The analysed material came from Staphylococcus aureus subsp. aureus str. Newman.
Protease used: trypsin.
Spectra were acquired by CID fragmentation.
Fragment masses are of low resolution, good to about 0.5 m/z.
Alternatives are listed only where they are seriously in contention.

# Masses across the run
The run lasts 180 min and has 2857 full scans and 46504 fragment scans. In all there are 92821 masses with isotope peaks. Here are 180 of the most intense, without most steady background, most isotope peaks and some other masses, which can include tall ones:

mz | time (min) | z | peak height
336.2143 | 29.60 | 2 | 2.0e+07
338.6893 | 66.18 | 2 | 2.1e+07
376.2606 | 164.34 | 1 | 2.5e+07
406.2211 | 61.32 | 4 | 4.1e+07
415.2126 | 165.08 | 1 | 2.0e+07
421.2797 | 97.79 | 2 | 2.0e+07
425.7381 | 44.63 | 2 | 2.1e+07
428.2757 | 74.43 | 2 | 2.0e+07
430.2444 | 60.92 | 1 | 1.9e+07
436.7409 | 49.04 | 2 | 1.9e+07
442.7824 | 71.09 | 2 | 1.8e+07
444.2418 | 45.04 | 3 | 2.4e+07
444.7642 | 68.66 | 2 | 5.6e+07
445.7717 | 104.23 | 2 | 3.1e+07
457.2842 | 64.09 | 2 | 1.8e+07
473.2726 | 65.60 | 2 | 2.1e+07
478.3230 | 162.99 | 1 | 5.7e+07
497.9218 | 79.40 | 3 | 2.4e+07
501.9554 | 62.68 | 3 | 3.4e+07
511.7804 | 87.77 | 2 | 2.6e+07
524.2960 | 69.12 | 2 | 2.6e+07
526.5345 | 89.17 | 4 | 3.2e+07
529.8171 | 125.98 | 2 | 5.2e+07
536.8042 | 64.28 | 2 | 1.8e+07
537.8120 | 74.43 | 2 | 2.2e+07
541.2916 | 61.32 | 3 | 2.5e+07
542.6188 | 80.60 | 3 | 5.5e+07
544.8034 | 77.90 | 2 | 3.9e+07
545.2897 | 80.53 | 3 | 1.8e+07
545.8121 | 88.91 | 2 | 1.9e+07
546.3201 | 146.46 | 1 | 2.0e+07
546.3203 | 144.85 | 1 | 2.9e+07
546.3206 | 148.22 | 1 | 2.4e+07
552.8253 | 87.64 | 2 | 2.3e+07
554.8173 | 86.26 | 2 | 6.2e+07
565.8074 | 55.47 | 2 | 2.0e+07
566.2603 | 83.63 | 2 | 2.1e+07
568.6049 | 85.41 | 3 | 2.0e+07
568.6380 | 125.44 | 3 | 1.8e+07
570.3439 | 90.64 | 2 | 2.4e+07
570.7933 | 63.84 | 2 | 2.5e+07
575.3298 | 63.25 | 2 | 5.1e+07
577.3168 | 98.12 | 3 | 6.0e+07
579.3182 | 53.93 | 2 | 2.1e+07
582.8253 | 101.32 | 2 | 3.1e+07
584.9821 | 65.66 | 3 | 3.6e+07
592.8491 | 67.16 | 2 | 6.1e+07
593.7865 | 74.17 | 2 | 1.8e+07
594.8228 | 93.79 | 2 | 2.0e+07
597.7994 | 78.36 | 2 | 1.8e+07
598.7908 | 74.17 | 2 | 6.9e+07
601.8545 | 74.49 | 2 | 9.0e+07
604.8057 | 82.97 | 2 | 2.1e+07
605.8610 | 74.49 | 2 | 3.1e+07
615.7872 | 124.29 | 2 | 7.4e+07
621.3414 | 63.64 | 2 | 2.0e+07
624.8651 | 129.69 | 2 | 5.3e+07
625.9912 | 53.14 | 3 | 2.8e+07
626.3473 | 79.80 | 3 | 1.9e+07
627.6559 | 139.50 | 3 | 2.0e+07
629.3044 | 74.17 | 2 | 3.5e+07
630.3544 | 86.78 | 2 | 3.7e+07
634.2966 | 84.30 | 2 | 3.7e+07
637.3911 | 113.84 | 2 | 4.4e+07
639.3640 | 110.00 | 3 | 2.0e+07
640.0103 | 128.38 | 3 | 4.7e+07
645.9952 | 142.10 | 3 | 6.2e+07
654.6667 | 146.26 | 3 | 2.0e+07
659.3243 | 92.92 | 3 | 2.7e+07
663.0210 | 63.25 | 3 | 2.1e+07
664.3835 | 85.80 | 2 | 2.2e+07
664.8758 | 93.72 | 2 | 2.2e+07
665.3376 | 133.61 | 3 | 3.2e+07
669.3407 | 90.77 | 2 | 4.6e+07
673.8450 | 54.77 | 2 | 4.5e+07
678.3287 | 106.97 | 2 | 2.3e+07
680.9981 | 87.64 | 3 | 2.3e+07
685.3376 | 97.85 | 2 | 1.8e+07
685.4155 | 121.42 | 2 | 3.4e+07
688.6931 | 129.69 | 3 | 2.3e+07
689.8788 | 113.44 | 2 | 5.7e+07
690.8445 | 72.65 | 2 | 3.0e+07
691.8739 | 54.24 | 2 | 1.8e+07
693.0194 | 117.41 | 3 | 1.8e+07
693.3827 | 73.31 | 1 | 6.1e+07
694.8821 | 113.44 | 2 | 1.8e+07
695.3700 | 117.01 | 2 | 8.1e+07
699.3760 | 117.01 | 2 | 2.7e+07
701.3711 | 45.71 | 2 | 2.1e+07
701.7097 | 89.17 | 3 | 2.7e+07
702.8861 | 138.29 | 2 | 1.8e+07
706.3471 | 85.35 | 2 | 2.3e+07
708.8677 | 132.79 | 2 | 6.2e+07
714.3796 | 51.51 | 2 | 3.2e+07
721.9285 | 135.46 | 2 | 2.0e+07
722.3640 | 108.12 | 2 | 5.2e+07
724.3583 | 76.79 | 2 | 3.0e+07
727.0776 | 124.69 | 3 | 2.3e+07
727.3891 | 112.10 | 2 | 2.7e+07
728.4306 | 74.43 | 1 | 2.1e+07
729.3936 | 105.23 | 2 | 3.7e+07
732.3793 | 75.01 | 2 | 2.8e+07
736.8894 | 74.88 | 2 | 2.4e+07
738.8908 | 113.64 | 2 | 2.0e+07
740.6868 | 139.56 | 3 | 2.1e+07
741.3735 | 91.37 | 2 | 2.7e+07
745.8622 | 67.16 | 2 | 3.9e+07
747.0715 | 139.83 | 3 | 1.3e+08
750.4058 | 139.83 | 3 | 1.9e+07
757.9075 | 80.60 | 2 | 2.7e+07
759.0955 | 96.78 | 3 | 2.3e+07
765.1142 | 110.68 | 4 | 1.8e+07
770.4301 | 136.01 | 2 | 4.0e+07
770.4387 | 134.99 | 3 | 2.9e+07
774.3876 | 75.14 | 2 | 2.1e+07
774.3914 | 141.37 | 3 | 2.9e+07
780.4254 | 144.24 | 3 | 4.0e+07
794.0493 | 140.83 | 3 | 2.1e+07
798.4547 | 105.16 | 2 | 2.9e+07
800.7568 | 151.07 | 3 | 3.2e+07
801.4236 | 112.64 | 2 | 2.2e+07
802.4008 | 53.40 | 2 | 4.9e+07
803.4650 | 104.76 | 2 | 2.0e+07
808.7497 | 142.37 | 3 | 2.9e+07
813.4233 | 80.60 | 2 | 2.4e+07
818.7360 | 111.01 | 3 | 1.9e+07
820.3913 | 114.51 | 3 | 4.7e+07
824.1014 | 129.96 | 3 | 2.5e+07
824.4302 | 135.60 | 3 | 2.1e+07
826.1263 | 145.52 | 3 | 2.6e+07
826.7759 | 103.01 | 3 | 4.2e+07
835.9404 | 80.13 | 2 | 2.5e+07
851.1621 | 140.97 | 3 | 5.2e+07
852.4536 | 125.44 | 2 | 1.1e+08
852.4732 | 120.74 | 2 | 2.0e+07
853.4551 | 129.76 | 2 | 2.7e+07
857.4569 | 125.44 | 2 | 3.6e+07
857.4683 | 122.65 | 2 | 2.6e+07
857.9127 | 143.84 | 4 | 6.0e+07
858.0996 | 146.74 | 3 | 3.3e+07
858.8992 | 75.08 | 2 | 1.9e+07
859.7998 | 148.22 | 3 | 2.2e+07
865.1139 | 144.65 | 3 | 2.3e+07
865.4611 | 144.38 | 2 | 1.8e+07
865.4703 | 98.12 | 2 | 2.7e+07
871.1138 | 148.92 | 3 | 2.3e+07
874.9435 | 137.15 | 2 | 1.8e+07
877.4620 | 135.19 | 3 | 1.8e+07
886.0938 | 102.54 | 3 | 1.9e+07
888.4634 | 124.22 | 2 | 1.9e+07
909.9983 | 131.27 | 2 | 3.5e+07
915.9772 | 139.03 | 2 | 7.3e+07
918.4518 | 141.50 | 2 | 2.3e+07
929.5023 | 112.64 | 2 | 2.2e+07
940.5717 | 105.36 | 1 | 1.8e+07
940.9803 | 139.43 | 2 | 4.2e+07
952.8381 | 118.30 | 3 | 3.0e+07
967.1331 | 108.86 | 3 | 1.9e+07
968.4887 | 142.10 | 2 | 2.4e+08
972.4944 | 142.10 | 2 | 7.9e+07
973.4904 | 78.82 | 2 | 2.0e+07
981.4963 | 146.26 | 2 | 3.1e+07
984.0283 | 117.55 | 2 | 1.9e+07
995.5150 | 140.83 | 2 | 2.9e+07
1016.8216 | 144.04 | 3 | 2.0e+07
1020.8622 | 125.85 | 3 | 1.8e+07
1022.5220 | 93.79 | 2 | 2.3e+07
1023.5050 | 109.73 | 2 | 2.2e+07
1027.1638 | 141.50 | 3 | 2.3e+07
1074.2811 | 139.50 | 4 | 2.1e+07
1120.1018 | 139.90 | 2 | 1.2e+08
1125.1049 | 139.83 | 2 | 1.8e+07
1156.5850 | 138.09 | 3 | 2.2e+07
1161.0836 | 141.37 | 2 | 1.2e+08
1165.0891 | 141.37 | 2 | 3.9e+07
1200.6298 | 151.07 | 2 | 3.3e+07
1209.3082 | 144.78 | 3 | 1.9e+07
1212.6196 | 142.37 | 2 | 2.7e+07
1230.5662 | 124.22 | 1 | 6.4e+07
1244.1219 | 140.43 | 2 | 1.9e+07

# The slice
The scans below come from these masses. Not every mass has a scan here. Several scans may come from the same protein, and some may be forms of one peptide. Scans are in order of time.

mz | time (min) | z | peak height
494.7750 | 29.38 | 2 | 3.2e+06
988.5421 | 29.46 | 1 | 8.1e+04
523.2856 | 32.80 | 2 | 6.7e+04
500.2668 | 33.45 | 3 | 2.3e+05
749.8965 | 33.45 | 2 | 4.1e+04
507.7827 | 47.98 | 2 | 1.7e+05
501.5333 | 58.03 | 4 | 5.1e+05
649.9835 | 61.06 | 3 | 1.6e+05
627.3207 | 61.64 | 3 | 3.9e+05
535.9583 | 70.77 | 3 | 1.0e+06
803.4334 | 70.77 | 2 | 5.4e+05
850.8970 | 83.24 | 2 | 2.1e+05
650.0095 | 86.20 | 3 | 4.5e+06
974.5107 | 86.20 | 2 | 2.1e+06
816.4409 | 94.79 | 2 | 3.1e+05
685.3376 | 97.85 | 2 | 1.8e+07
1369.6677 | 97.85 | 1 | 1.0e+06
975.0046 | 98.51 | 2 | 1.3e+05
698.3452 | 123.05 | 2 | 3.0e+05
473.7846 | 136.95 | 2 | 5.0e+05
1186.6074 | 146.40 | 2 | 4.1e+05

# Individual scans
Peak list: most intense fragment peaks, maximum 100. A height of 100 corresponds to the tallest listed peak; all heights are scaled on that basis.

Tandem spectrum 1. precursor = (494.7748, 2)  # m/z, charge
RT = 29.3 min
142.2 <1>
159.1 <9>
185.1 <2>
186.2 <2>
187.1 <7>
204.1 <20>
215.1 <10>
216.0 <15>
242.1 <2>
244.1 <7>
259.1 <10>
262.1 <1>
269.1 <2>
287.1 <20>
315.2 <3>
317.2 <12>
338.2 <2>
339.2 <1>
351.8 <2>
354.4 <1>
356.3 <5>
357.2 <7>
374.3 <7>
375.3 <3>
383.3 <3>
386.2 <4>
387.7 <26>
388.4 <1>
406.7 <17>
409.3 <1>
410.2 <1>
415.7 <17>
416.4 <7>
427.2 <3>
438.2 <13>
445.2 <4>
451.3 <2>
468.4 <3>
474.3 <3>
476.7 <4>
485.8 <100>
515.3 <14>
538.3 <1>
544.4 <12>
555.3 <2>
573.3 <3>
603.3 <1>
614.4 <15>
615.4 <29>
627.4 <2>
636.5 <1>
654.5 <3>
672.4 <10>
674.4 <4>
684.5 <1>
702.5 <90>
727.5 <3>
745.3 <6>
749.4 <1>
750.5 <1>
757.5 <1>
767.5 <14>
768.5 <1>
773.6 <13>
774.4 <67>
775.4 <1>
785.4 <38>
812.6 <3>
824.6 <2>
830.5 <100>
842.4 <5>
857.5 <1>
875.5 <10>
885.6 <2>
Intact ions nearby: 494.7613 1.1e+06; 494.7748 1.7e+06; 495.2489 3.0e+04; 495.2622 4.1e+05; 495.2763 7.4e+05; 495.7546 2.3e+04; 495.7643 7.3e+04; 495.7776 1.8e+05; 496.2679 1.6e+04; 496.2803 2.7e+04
First choice: SAGASAQVLGK, confident
Peaks accounted for: 204.1 -> y2 +GK, 317.2 -> y3 +L, 416.4 -> y4 +V, 544.4 -> y5 +Q, 615.4 -> y6 +A, 702.5 -> y7 +S, 773.6 -> y8 +A, 830.5 -> y9 +G, 415.7 -> y9(2+), 451.3 -> y10(2+) +A, 159.1 -> b2 +SA, 216.0 -> b3 +G, 287.1 -> b4 +A, 374.3 -> b5 +S, 445.2 -> b6 +A, 573.3 -> b7 +Q, 672.4 -> b8 +V, 785.4 -> b9 +L, 842.4 -> b10 +G, 187.1 -> y2-NH3, 812.6 -> y9-H2O, 406.7 -> y9-H2O(2+), 269.1 -> b4-H2O, 356.3 -> b5-H2O, 427.2 -> b6-H2O, 555.3 -> b7-H2O, 654.5 -> b8-H2O, 767.5 -> b9-H2O, 824.6 -> b10-H2O, 259.1 -> a4, 485.8 -> p-H2O(2+), 768.5 -> b9-H2O isotope

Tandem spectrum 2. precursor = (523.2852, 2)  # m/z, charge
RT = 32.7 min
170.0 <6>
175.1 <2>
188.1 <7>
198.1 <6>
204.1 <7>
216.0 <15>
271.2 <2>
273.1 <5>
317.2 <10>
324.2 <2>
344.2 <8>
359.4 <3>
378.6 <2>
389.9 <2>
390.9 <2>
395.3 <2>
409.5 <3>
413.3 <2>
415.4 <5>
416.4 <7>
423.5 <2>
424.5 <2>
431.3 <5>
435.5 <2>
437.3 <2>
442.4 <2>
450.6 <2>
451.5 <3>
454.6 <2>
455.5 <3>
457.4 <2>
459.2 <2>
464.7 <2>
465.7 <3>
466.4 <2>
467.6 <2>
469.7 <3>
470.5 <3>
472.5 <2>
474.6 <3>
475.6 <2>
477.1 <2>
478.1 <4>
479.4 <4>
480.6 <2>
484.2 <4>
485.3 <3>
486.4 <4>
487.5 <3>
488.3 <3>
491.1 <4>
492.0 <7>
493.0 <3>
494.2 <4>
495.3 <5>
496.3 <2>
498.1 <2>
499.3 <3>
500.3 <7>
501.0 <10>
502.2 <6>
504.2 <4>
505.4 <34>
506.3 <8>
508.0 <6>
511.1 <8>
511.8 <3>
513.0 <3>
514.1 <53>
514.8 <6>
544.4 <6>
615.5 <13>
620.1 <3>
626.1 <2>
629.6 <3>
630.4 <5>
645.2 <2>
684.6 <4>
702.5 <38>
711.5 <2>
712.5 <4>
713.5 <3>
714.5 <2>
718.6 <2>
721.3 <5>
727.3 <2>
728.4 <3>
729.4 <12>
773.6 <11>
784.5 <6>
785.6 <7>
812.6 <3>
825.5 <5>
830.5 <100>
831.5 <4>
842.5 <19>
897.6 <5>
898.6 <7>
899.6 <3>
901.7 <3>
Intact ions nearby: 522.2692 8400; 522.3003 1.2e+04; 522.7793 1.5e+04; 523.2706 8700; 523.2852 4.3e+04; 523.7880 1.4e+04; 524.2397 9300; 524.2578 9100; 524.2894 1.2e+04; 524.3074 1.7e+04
Relative to scan 1, this peptide measures about 57.02 Da heavier. The peaks in common include that scan's y2, y3, y4, y5, y6, y7, y8 and y9. Shifted by that mass: scan 1's b2 to 216.0, b3 to 273.1, b4 to 344.2, b5 to 431.3, b7 to 630.4.
First choice: [+57.0215]-SAGASAQVLGK, likely
Peaks accounted for: 204.1 -> y2 +GK, 317.2 -> y3 +L, 416.4 -> y4 +V, 544.4 -> y5 +Q, 615.5 -> y6 +A, 702.5 -> y7 +S, 773.6 -> y8 +A, 830.5 -> y9 +G, 216.0 -> b2 +[+57.0215]-SA, 273.1 -> b3 +G, 344.2 -> b4 +A, 431.3 -> b5 +S, 630.4 -> b7 +AQ, 729.4 -> b8 +V, 842.5 -> b9 +L, 413.3 -> b5-H2O, 484.2 -> b6-H2O, 711.5 -> b8-H2O, 188.1 -> a2, 514.1 -> p-H2O(2+), 831.5 -> y9 isotope

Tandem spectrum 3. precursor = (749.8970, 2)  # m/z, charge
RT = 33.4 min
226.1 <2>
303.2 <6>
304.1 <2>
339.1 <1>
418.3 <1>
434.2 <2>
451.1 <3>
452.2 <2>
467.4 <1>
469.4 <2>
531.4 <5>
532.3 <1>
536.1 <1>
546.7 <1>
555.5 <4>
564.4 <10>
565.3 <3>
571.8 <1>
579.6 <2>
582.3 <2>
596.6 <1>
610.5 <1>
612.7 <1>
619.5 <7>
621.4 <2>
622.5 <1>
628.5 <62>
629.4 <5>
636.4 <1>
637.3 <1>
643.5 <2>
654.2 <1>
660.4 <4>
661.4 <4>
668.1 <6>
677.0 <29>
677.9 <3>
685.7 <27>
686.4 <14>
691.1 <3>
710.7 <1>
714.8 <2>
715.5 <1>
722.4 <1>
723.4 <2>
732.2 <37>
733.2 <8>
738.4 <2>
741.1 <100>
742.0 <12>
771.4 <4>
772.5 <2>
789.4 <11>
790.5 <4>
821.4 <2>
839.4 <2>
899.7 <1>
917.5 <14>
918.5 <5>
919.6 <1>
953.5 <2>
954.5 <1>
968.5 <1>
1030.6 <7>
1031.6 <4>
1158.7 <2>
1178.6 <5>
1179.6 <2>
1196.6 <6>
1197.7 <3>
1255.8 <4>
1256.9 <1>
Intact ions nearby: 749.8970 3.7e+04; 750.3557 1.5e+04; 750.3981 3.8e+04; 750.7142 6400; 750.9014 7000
First choice: ENPQIKEEIDRK, confident
Peaks accounted for: 303.2 -> y2 +RK, 418.3 -> y3 +D, 531.4 -> y4 +I, 660.4 -> y5 +E, 789.4 -> y6 +E, 917.5 -> y7 +K, 1030.6 -> y8 +I, 1158.7 -> y9 +Q, 1255.8 -> y10 +P, 628.5 -> y10(2+), 685.7 -> y11(2+) +N, 469.4 -> b4, 582.3 -> b5 +I, 968.5 -> b8 +KEE, 1196.6 -> b10 +ID, 643.5 -> y5-NH3, 771.4 -> y6-H2O, 564.4 -> b5-H2O, 1178.6 -> b10-H2O, 741.1 -> p-H2O(2+), 532.3 -> y4 isotope, 790.5 -> y6 isotope, 918.5 -> y7 isotope, 1031.6 -> y8 isotope, 1197.7 -> b10 isotope, 1256.9 -> y10 isotope

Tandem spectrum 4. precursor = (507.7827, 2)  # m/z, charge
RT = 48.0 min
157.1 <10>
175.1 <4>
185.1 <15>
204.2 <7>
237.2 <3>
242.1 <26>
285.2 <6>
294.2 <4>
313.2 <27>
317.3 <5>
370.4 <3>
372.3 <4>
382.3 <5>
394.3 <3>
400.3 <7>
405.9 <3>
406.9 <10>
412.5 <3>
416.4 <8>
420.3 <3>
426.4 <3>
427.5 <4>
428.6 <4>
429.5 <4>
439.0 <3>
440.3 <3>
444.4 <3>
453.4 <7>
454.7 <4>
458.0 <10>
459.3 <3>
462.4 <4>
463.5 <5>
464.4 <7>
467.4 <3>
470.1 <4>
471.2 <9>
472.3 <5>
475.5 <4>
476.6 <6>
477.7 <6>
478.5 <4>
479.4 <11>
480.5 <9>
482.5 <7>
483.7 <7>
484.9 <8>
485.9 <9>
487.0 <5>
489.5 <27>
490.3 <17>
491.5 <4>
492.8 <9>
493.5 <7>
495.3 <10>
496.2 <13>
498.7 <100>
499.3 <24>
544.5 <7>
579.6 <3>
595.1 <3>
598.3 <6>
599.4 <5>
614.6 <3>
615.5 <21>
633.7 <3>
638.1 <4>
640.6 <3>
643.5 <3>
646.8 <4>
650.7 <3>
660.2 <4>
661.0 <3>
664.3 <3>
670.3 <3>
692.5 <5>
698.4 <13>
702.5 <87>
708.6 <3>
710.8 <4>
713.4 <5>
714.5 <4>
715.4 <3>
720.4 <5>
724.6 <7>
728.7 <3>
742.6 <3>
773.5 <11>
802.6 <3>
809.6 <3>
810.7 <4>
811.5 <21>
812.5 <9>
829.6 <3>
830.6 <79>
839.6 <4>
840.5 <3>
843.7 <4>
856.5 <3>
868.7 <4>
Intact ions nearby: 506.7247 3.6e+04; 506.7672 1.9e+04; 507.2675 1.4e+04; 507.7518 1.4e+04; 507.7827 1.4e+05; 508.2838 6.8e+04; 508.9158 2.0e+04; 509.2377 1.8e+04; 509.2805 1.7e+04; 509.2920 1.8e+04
Compared with scan 1, the neutral mass is about 26.02 Da heavier. The peaks in common include that scan's y2, y3, y4, y5, y6, y7, y8 and y9. Shifted by that mass: that scan's b2 to 185.1, b3 to 242.1, b4 to 313.2, b5 to 400.3, b6 to 471.2.
First choice: [+26.0157]-SAGASAQVLGK, likely
Peaks accounted for: 204.2 -> y2 +GK, 317.3 -> y3 +L, 416.4 -> y4 +V, 544.5 -> y5 +Q, 615.5 -> y6 +A, 702.5 -> y7 +S, 773.5 -> y8 +A, 830.6 -> y9 +G, 185.1 -> b2 +[+26.0157]-SA, 242.1 -> b3 +G, 313.2 -> b4 +A, 400.3 -> b5 +S, 471.2 -> b6 +A, 698.4 -> b8 +QV, 811.5 -> b9 +L, 406.9 -> y9-H2O(2+), 382.3 -> b5-H2O, 157.1 -> a2, 285.2 -> a4, 498.7 -> p-H2O(2+)

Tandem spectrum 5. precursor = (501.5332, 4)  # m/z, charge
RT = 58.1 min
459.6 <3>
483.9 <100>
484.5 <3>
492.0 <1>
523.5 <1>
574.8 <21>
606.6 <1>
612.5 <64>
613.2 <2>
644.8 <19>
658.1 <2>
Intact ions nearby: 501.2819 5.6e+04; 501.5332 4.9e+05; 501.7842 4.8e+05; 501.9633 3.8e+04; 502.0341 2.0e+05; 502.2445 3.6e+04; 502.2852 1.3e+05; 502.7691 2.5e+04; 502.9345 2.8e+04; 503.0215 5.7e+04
First choice: APIGR[+10.0083]PSPMSPWGK[+8.0142]PTLGK[+8.0142], unlikely
Peaks accounted for: 574.8 -> y16(3+), 612.5 -> y17(3+) +I, 459.6 -> b9(2+), 644.8 -> b12(2+) or y18(3+)

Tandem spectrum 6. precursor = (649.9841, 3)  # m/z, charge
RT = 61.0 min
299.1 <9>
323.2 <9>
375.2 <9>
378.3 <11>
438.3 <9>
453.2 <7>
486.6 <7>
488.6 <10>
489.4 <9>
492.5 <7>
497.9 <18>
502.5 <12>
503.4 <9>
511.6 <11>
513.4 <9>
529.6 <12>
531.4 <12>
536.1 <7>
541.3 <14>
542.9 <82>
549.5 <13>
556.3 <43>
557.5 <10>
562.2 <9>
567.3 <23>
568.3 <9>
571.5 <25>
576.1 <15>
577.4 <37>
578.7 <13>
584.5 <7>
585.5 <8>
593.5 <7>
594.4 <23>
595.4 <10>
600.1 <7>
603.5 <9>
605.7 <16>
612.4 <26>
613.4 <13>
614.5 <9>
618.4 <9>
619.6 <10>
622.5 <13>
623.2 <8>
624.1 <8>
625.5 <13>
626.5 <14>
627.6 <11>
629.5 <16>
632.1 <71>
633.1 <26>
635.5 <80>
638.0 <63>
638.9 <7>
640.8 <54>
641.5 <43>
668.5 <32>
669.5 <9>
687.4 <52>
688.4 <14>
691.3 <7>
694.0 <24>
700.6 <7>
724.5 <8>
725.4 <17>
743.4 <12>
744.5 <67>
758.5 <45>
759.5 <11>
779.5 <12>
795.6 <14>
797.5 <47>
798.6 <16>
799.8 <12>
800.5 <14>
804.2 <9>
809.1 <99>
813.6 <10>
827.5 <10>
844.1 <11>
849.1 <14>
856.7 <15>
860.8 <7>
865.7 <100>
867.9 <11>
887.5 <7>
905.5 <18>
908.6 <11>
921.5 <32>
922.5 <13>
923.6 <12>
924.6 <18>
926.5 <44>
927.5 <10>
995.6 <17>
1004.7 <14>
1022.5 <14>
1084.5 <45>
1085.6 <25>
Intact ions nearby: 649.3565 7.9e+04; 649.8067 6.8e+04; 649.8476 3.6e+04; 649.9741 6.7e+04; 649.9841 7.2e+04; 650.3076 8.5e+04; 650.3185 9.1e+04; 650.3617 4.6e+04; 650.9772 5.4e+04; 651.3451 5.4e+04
First choice: EK[+8.0142]LGISDGDVEETEDAPK[+8.0142], confident
Peaks accounted for: 323.2 -> y3 +APK[+8.0142], 438.3 -> y4 +D, 567.3 -> y5 +E, 668.5 -> y6 +T, 797.5 -> y7 +E, 926.5 -> y8 +E, 513.4 -> y9(2+) +V, 700.6 -> y13(2+), 549.5 -> b5, 1022.5 -> b10, 640.8 -> b12(2+) +EE, 813.6 -> b15(2+) +TED, 849.1 -> b16(2+) +A, 531.4 -> b5-H2O, 618.4 -> b6-H2O, 568.3 -> y5 isotope, 669.5 -> y6 isotope, 798.6 -> y7 isotope, 927.5 -> y8 isotope

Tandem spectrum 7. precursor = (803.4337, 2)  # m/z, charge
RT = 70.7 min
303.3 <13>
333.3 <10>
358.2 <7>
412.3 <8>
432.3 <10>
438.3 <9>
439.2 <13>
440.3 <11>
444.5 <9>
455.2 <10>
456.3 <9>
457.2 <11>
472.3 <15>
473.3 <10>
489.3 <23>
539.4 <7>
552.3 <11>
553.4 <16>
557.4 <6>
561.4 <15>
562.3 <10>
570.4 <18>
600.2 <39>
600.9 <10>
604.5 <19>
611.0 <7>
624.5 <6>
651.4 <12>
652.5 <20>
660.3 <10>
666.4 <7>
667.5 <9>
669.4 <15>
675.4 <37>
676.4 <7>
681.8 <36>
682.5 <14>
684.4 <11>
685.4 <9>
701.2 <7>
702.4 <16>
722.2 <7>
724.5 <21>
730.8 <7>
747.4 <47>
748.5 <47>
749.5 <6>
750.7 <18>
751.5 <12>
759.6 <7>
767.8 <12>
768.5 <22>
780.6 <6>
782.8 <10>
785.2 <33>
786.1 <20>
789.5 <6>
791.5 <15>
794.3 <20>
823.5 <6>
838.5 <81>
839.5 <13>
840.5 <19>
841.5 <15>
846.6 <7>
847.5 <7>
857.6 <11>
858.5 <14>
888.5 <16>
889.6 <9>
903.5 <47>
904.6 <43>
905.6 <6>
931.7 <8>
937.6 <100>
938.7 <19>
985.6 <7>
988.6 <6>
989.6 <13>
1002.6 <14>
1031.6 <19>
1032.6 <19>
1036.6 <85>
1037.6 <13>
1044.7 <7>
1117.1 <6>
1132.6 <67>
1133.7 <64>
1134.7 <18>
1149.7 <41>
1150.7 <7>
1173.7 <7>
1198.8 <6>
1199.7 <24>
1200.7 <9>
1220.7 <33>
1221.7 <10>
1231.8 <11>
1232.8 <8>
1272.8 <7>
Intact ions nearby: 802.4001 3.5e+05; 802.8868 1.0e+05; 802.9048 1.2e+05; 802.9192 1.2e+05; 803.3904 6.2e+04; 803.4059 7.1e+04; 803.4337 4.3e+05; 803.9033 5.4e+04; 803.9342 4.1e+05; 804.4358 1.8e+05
First choice: SANIALVVYADGEKR, confident
Peaks accounted for: 303.3 -> y2 +KR, 432.3 -> y3 +E, 489.3 -> y4 +G, 604.5 -> y5 +D, 675.4 -> y6 +A, 838.5 -> y7 +Y, 937.6 -> y8 +V, 1036.6 -> y9 +V, 1149.7 -> y10 +L, 1220.7 -> y11 +A, 611.0 -> y11(2+), 667.5 -> y12(2+) +I, 724.5 -> y13(2+) +N, 457.2 -> b5, 570.4 -> b6 +L, 669.4 -> b7 +V, 768.5 -> b8 +V, 931.7 -> b9 +Y, 1002.6 -> b10 +A, 1132.6 -> y10-NH3, 439.2 -> b5-H2O, 552.3 -> b6-H2O, 553.4 -> b6-NH3, 651.4 -> b7-H2O, 751.5 -> b8-NH3, 985.6 -> b10-NH3, 358.2 -> a4, 676.4 -> y6 isotope, 839.5 -> y7 isotope, 938.7 -> y8 isotope, 1037.6 -> y9 isotope, 1150.7 -> y10 isotope, 1221.7 -> y11 isotope

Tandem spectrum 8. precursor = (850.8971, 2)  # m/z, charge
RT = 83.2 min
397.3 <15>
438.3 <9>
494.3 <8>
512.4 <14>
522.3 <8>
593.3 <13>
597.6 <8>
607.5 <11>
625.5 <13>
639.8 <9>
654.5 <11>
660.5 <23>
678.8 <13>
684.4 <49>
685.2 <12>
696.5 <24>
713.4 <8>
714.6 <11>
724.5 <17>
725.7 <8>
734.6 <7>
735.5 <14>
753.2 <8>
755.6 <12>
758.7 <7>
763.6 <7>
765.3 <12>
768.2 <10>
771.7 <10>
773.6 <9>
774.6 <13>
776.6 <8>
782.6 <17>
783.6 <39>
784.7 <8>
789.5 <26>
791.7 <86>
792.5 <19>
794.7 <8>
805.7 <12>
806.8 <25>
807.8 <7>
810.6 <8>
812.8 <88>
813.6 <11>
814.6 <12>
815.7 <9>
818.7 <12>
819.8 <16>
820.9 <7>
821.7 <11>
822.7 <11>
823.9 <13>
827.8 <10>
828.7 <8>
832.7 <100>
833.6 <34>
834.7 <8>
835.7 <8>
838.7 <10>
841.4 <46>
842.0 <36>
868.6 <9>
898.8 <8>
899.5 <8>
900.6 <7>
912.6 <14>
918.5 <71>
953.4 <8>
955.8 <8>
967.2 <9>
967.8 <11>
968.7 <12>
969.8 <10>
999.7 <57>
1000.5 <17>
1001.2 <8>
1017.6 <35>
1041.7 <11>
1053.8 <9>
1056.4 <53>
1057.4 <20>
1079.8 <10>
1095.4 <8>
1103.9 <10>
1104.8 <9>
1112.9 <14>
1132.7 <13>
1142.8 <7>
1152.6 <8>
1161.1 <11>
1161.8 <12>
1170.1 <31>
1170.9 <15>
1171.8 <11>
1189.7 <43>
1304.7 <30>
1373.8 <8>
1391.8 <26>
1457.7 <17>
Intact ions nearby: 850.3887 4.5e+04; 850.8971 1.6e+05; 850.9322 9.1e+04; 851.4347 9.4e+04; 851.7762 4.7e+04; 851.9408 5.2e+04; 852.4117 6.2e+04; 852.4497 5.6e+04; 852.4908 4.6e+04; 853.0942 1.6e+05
First choice: [+26.0157]-LGISDGDVEETEDAPK, likely
Peaks accounted for: 660.5 -> y6, 789.5 -> y7 +E, 918.5 -> y8 +E, 1017.6 -> y9 +V, 1132.7 -> y10 +D, 1189.7 -> y11 +G, 1304.7 -> y12 +D, 1391.8 -> y13 +S, 696.5 -> y13(2+), 753.2 -> y14(2+) +I, 397.3 -> b4, 512.4 -> b5 +D, 684.4 -> b7 +GD, 783.6 -> b8 +V, 912.6 -> b9 +E, 1041.7 -> b10 +E, 1142.8 -> b11 +T, 1457.7 -> b14 +EDA, 1373.8 -> y13-H2O, 494.3 -> b5-H2O, 842.0 -> p-H2O(2+), 685.2 -> b7 isotope, 784.7 -> b8 isotope

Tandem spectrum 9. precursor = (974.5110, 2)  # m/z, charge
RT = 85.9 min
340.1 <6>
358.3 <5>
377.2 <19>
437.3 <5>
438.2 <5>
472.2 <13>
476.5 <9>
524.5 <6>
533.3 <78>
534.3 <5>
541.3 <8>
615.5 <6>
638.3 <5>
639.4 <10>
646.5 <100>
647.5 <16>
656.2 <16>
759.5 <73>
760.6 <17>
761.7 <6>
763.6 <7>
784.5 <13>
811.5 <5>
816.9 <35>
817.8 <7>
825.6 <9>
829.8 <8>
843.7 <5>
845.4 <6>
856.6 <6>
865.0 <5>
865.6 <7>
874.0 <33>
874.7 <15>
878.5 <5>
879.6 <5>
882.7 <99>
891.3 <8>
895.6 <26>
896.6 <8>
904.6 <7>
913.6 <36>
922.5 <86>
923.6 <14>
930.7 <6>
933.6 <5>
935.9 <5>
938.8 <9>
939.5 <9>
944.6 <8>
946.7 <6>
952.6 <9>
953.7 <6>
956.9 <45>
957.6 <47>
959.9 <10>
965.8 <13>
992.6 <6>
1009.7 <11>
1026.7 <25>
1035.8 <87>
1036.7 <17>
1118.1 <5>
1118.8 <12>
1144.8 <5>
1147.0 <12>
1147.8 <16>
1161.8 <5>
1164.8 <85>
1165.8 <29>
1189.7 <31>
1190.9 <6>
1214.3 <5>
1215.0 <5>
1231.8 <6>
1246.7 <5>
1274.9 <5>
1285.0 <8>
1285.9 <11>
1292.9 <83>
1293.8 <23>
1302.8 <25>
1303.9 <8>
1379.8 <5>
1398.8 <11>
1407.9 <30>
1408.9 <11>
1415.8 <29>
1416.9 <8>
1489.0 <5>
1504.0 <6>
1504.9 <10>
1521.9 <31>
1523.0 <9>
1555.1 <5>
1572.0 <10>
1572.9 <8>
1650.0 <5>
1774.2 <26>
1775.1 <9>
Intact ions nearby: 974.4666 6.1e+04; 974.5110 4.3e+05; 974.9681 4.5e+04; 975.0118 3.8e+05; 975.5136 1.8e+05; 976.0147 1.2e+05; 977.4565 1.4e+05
First choice: ALNQNDKELYILGVSDR, confident
Peaks accounted for: 377.2 -> y3 +SDR, 476.5 -> y4 +V, 533.3 -> y5 +G, 646.5 -> y6 +L, 759.5 -> y7 +I, 922.5 -> y8 +Y, 1035.8 -> y9 +L, 1164.8 -> y10 +E, 1292.9 -> y11 +K, 1407.9 -> y12 +D, 1521.9 -> y13 +N, 1650.0 -> y14 +Q, 825.6 -> y14(2+), 882.7 -> y15(2+) +N, 541.3 -> b5, 784.5 -> b7 +DK, 913.6 -> b8 +E, 1026.7 -> b9 +L, 1189.7 -> b10 +Y, 1302.8 -> b11 +I, 1415.8 -> b12 +L, 1572.0 -> b14 +GV, 1774.2 -> b16 +SD, 904.6 -> y8-H2O, 1147.8 -> y10-NH3, 1504.9 -> y13-NH3, 638.3 -> b6-H2O, 639.4 -> b6-NH3, 895.6 -> b8-H2O, 1009.7 -> b9-NH3, 1285.9 -> b11-NH3, 1398.8 -> b12-NH3, 1161.8 -> a10, 965.8 -> p-H2O(2+), 534.3 -> y5 isotope, 647.5 -> y6 isotope, 760.6 -> y7 isotope, 896.6 -> b8-H2O isotope, 923.6 -> y8 isotope, 1036.7 -> y9 isotope, 1165.8 -> y10 isotope, 1190.9 -> b10 isotope, 1293.8 -> y11 isotope, 1303.9 -> b11 isotope, 1408.9 -> y12 isotope, 1416.9 -> b12 isotope, 1523.0 -> y13 isotope, 1572.9 -> b14 isotope, 1775.1 -> b16 isotope

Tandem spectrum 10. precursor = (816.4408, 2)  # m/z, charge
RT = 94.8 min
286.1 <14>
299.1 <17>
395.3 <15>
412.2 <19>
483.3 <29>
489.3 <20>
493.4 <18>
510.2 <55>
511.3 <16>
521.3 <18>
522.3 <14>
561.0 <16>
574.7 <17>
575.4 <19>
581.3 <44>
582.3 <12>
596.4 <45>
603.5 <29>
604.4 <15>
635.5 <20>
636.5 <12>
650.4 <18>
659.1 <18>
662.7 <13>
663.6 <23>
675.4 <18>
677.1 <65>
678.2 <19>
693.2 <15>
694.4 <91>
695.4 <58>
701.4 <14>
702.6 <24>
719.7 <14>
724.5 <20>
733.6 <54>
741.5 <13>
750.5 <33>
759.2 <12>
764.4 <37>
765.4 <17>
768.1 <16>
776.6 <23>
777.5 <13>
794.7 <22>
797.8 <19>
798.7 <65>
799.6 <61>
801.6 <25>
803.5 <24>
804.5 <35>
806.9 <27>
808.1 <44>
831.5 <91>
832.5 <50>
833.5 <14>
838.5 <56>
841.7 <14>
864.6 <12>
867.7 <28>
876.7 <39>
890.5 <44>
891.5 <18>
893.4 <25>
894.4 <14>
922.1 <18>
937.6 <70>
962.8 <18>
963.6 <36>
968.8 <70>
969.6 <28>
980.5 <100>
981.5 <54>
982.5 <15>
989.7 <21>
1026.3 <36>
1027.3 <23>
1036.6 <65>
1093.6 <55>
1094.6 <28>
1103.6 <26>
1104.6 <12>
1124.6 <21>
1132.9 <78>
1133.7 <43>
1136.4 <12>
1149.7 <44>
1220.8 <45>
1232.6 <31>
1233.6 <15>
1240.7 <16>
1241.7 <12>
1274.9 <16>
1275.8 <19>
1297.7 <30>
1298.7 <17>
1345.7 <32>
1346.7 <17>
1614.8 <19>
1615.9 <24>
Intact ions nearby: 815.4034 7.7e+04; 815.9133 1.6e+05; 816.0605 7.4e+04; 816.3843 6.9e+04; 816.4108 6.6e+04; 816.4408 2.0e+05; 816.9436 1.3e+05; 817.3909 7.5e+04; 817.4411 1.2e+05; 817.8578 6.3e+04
Compared with scan 7, this peptide measures about 26.01 Da heavier. The peaks in common include that scan's y5, y6, y7, y8, y9, y10, y11 and y13(2+). Shifted by that mass: that scan's b5 to 483.3, b6 to 596.4, b8 to 794.7.
First choice: [+26.0157]-SANIALVVYADGEKR, possible
Peaks accounted for: 489.3 -> y4, 604.4 -> y5 +D, 675.4 -> y6 +A, 838.5 -> y7 +Y, 937.6 -> y8 +V, 1036.6 -> y9 +V, 1149.7 -> y10 +L, 575.4 -> y10(2+), 1220.8 -> y11 +A, 724.5 -> y13(2+) +NI, 299.1 -> b3 +[+26.0157]-SAN, 412.2 -> b4 +I, 483.3 -> b5 +A, 596.4 -> b6 +L, 794.7 -> b8 +VV, 395.3 -> b4-NH3, 776.6 -> b8-H2O

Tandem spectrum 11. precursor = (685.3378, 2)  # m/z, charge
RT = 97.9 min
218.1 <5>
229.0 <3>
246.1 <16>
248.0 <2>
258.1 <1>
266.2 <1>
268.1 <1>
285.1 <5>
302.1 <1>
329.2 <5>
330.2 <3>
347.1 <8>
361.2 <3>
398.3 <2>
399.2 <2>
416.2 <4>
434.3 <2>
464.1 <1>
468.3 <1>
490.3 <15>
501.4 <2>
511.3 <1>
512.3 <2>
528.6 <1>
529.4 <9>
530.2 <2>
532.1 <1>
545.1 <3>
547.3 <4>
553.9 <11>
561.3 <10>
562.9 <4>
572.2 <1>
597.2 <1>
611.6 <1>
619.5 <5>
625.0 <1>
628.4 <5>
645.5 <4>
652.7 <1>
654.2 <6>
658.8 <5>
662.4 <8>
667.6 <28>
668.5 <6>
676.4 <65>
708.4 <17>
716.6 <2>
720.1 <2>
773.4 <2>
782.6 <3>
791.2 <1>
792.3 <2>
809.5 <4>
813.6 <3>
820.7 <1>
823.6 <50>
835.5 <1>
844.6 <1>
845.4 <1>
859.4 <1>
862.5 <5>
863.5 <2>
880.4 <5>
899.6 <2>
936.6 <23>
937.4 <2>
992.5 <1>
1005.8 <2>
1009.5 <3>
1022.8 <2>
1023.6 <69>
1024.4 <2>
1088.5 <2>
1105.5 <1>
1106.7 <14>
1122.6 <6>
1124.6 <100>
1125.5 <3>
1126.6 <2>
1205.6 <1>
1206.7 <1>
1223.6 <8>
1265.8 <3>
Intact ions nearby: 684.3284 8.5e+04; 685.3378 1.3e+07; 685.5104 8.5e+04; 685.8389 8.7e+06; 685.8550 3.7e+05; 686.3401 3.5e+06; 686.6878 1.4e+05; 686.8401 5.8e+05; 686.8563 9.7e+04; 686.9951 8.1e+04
First choice: NMTSLDFAEITK, confident
Peaks accounted for: 361.2 -> y3 +ITK, 490.3 -> y4 +E, 561.3 -> y5 +A, 708.4 -> y6 +F, 823.6 -> y7 +D, 936.6 -> y8 +L, 1023.6 -> y9 +S, 1124.6 -> y10 +T, 562.9 -> y10(2+), 628.4 -> y11(2+) +M, 246.1 -> b2 +NM, 347.1 -> b3 +T, 547.3 -> b5 +SL, 662.4 -> b6 +D, 809.5 -> b7 +F, 880.4 -> b8 +A, 1009.5 -> b9 +E, 1122.6 -> b10 +I, 1223.6 -> b11 +T, 1106.7 -> y10-H2O, 553.9 -> y10-H2O(2+), 229.0 -> b2-NH3, 329.2 -> b3-H2O, 416.2 -> b4-H2O, 529.4 -> b5-H2O, 862.5 -> b8-H2O, 218.1 -> a2, 676.4 -> p-H2O(2+), 937.4 -> y8 isotope, 1125.5 -> y10 isotope

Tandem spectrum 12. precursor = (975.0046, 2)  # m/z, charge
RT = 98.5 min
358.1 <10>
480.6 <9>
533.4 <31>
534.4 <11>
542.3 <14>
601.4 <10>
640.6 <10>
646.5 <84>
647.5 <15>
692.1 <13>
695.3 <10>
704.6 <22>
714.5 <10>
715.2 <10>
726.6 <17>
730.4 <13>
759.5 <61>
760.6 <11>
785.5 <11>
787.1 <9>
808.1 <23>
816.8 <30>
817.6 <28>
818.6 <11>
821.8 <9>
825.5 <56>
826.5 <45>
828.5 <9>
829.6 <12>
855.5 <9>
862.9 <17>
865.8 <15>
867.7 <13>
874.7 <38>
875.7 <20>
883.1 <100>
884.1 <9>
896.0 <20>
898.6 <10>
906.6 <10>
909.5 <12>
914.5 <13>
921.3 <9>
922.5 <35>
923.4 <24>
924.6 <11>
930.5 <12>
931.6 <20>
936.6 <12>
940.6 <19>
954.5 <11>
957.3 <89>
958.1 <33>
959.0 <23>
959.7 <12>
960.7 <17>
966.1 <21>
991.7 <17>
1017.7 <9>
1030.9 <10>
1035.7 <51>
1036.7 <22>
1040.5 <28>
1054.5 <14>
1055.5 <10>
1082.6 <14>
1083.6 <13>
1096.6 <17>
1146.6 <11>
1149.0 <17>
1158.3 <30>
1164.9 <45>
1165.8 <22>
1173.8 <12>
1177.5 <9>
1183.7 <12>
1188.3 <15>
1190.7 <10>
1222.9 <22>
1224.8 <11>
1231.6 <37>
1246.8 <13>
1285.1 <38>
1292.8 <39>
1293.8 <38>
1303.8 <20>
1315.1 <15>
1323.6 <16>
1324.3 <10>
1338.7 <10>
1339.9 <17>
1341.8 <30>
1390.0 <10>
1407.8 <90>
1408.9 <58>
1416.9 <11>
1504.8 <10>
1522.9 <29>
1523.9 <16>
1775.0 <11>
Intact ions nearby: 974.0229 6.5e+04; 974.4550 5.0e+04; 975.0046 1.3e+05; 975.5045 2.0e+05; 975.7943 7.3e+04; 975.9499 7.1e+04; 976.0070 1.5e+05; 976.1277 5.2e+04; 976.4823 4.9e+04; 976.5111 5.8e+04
Compared with scan 9, this peptide measures about 0.99 Da heavier. The peaks in common include that scan's y5, y6, y7, y8, y9, y11, y12 and y15(2+).
First choice: ALNQN[+0.9840]DKELYILGVSDR, likely; ALN[+0.9840]QNDKELYILGVSDR, unlikely
These differ only in where the modification sits.
Fragments explained for the leading candidate: 533.4 -> y5, 646.5 -> y6 +L, 759.5 -> y7 +I, 922.5 -> y8 +Y, 1035.7 -> y9 +L, 1292.8 -> y11 +KE, 1407.8 -> y12 +D, 704.6 -> y12(2+), 1522.9 -> y13 +N[+0.9840], 883.1 -> y15(2+) +NQ, 542.3 -> b5, 785.5 -> b7 +DK, 914.5 -> b8 +E, 1190.7 -> b10 +LY, 1303.8 -> b11 +I, 1416.9 -> b12 +L, 1775.0 -> b16, 1017.7 -> y9-H2O, 1504.8 -> y13-H2O, 966.1 -> p-H2O(2+), 534.4 -> y5 isotope, 647.5 -> y6 isotope, 760.6 -> y7 isotope, 923.4 -> y8 isotope, 1036.7 -> y9 isotope, 1293.8 -> y11 isotope, 1408.9 -> y12 isotope, 1523.9 -> y13 isotope

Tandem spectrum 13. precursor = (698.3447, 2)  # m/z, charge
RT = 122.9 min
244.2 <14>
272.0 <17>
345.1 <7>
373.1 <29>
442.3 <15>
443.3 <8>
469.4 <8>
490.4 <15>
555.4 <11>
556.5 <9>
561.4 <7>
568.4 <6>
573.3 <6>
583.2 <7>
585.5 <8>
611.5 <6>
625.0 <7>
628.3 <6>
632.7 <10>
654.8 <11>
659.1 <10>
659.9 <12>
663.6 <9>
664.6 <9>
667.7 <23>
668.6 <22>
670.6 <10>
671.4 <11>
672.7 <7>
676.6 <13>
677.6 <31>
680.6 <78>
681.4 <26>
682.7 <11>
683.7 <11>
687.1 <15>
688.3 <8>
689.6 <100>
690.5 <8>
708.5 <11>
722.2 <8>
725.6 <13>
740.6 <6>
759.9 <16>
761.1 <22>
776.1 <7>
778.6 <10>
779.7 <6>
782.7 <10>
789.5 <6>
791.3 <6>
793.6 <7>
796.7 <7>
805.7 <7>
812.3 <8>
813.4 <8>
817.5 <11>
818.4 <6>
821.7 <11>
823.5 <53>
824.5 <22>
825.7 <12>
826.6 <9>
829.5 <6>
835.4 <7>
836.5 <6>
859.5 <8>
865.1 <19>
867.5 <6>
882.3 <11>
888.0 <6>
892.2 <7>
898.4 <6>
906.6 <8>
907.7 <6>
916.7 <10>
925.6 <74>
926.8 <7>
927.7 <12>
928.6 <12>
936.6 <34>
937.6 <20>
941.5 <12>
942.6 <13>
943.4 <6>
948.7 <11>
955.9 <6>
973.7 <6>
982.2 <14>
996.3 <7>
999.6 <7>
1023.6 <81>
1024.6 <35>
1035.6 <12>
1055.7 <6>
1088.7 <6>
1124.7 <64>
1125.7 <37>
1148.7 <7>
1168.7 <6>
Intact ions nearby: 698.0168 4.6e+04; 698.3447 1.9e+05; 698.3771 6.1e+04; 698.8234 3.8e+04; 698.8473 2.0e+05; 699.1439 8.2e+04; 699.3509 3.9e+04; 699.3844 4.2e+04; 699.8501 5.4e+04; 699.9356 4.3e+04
Relative to scan 11, the neutral mass is about 26.01 Da heavier. Shared peaks include that scan's y4, y5, y6, y7, y8, y9 and y10. Moved by the same mass: scan 11's b3 to 373.1, b5 to 573.3, b6 to 688.3, b7 to 835.4, b8 to 906.6.
First choice: [+26.0157]-NMTSLDFAEITK, likely
Peaks accounted for: 490.4 -> y4, 561.4 -> y5 +A, 708.5 -> y6 +F, 823.5 -> y7 +D, 936.6 -> y8 +L, 1023.6 -> y9 +S, 1124.7 -> y10 +T, 373.1 -> b3 +[+26.0157]-NMT, 573.3 -> b5 +SL, 688.3 -> b6 +D, 835.4 -> b7 +F, 906.6 -> b8 +A, 1035.6 -> b9 +E, 1148.7 -> b10 +I, 442.3 -> b4-H2O, 555.4 -> b5-H2O, 671.4 -> b6-NH3, 817.5 -> b7-H2O, 244.2 -> a2, 689.6 -> p-H2O(2+), 824.5 -> y7 isotope, 907.7 -> b8 isotope, 937.6 -> y8 isotope, 1024.6 -> y9 isotope, 1125.7 -> y10 isotope

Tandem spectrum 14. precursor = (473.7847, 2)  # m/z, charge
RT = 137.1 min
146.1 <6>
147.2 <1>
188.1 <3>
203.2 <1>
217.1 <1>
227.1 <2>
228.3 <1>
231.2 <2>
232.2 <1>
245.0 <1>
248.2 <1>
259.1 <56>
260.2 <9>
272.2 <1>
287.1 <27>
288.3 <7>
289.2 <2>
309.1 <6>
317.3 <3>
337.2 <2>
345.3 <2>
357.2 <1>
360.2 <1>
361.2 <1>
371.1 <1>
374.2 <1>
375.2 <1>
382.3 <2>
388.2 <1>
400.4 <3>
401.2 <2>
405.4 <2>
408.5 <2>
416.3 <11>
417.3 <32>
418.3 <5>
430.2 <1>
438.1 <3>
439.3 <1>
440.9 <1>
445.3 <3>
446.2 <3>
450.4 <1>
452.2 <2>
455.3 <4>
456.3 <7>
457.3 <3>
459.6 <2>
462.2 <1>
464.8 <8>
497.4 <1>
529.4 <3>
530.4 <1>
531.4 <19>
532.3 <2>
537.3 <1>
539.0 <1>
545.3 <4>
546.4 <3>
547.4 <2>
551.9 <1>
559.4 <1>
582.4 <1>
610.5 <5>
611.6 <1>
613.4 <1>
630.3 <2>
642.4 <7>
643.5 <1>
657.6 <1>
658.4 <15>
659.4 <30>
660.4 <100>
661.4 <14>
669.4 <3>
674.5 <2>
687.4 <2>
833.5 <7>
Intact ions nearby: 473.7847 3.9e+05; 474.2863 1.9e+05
First choice: no confident match

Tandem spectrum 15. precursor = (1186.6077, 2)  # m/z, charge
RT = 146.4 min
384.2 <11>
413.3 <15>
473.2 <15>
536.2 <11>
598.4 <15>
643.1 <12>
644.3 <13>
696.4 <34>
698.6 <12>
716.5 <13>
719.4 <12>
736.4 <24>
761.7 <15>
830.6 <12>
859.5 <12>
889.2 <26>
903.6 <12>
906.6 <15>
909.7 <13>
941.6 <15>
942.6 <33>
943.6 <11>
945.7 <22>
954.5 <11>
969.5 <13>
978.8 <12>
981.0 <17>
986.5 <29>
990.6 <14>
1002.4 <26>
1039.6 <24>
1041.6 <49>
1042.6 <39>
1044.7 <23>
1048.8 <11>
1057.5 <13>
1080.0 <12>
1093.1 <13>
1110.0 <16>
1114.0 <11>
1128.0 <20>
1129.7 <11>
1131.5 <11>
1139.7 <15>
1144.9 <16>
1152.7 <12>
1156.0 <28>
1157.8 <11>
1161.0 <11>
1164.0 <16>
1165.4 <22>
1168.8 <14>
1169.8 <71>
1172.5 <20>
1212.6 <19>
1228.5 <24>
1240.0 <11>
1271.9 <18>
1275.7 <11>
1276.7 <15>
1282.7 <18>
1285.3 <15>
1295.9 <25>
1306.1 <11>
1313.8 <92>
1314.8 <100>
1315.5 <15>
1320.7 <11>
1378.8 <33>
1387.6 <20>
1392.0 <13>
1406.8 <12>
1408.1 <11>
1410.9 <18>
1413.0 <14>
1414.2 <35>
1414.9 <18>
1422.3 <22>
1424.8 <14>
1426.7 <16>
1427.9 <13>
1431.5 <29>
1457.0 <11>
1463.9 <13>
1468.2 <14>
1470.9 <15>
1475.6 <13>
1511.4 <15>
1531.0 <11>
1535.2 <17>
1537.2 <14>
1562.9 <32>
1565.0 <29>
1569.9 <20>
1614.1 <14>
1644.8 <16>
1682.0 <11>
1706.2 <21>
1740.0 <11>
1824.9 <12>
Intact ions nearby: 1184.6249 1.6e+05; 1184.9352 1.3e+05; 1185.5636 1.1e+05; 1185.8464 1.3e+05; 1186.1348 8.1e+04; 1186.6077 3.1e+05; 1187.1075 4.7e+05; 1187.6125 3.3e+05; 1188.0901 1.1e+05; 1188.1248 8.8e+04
First choice: [+26.0157]-VGGELDVYTVPELEEVLTPMR, possible
Peaks accounted for: 716.5 -> y6, 1313.8 -> y11, 696.4 -> b7, 859.5 -> b8 +Y, 942.6 -> b9-H2O, 1041.6 -> b10-H2O, 943.6 -> b9-H2O isotope, 1042.6 -> b10-H2O isotope

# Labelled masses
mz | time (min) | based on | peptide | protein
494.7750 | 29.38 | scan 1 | SAGASAQVLGK | rplB
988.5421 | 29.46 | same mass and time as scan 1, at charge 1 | SAGASAQVLGK | rplB
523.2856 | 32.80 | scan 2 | [+57.0215]-SAGASAQVLGK (uncertain) | rplB, if the peptide is right
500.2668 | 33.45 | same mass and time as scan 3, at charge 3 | ENPQIKEEIDRK | recA
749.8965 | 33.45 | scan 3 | ENPQIKEEIDRK | recA
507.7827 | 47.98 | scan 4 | [+26.0157]-SAGASAQVLGK (uncertain) | rplB, if the peptide is right
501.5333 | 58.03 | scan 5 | APIGR[+10.0083]PSPMSPWGK[+8.0142]PTLGK[+8.0142] (only a guess) | rplB, if the peptide is right
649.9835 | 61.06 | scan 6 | EK[+8.0142]LGISDGDVEETEDAPK[+8.0142] | recA
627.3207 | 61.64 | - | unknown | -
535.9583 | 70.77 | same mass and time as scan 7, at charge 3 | SANIALVVYADGEKR | rplB
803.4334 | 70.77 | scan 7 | SANIALVVYADGEKR | rplB
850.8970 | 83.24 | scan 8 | [+26.0157]-LGISDGDVEETEDAPK (uncertain) | recA, if the peptide is right
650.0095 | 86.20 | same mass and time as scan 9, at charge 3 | ALNQNDKELYILGVSDR | rsbV
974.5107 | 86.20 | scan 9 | ALNQNDKELYILGVSDR | rsbV
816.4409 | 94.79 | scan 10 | [+26.0157]-SANIALVVYADGEKR (uncertain) | rplB, if the peptide is right
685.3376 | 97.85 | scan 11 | NMTSLDFAEITK | rplB
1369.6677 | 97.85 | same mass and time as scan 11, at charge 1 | NMTSLDFAEITK | rplB
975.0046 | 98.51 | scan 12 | ALNQN[+0.9840]DKELYILGVSDR (site uncertain) | rsbV
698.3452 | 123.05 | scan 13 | [+26.0157]-NMTSLDFAEITK (uncertain) | rplB, if the peptide is right
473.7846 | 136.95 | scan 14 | unknown | -
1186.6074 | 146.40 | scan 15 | [+26.0157]-VGGELDVYTVPELEEVLTPMR (only a guess) | rsbV, if the peptide is right

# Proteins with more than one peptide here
- Scans 1, 7 and 11: 3 peptides of Large ribosomal subunit protein uL2 (rplB, A6QJ89). These scans cover residues 15-26, 88-102 and 157-167 of its 277 residues. Scans 2, 4, 5, 10 and 13 may belong here too.
- Scans 3 and 6: 2 peptides of Protein RecA (recA, A6QGI4). These scans cover residues 310-321 and 324-341 of its 347 residues. Scan 8 may belong here too.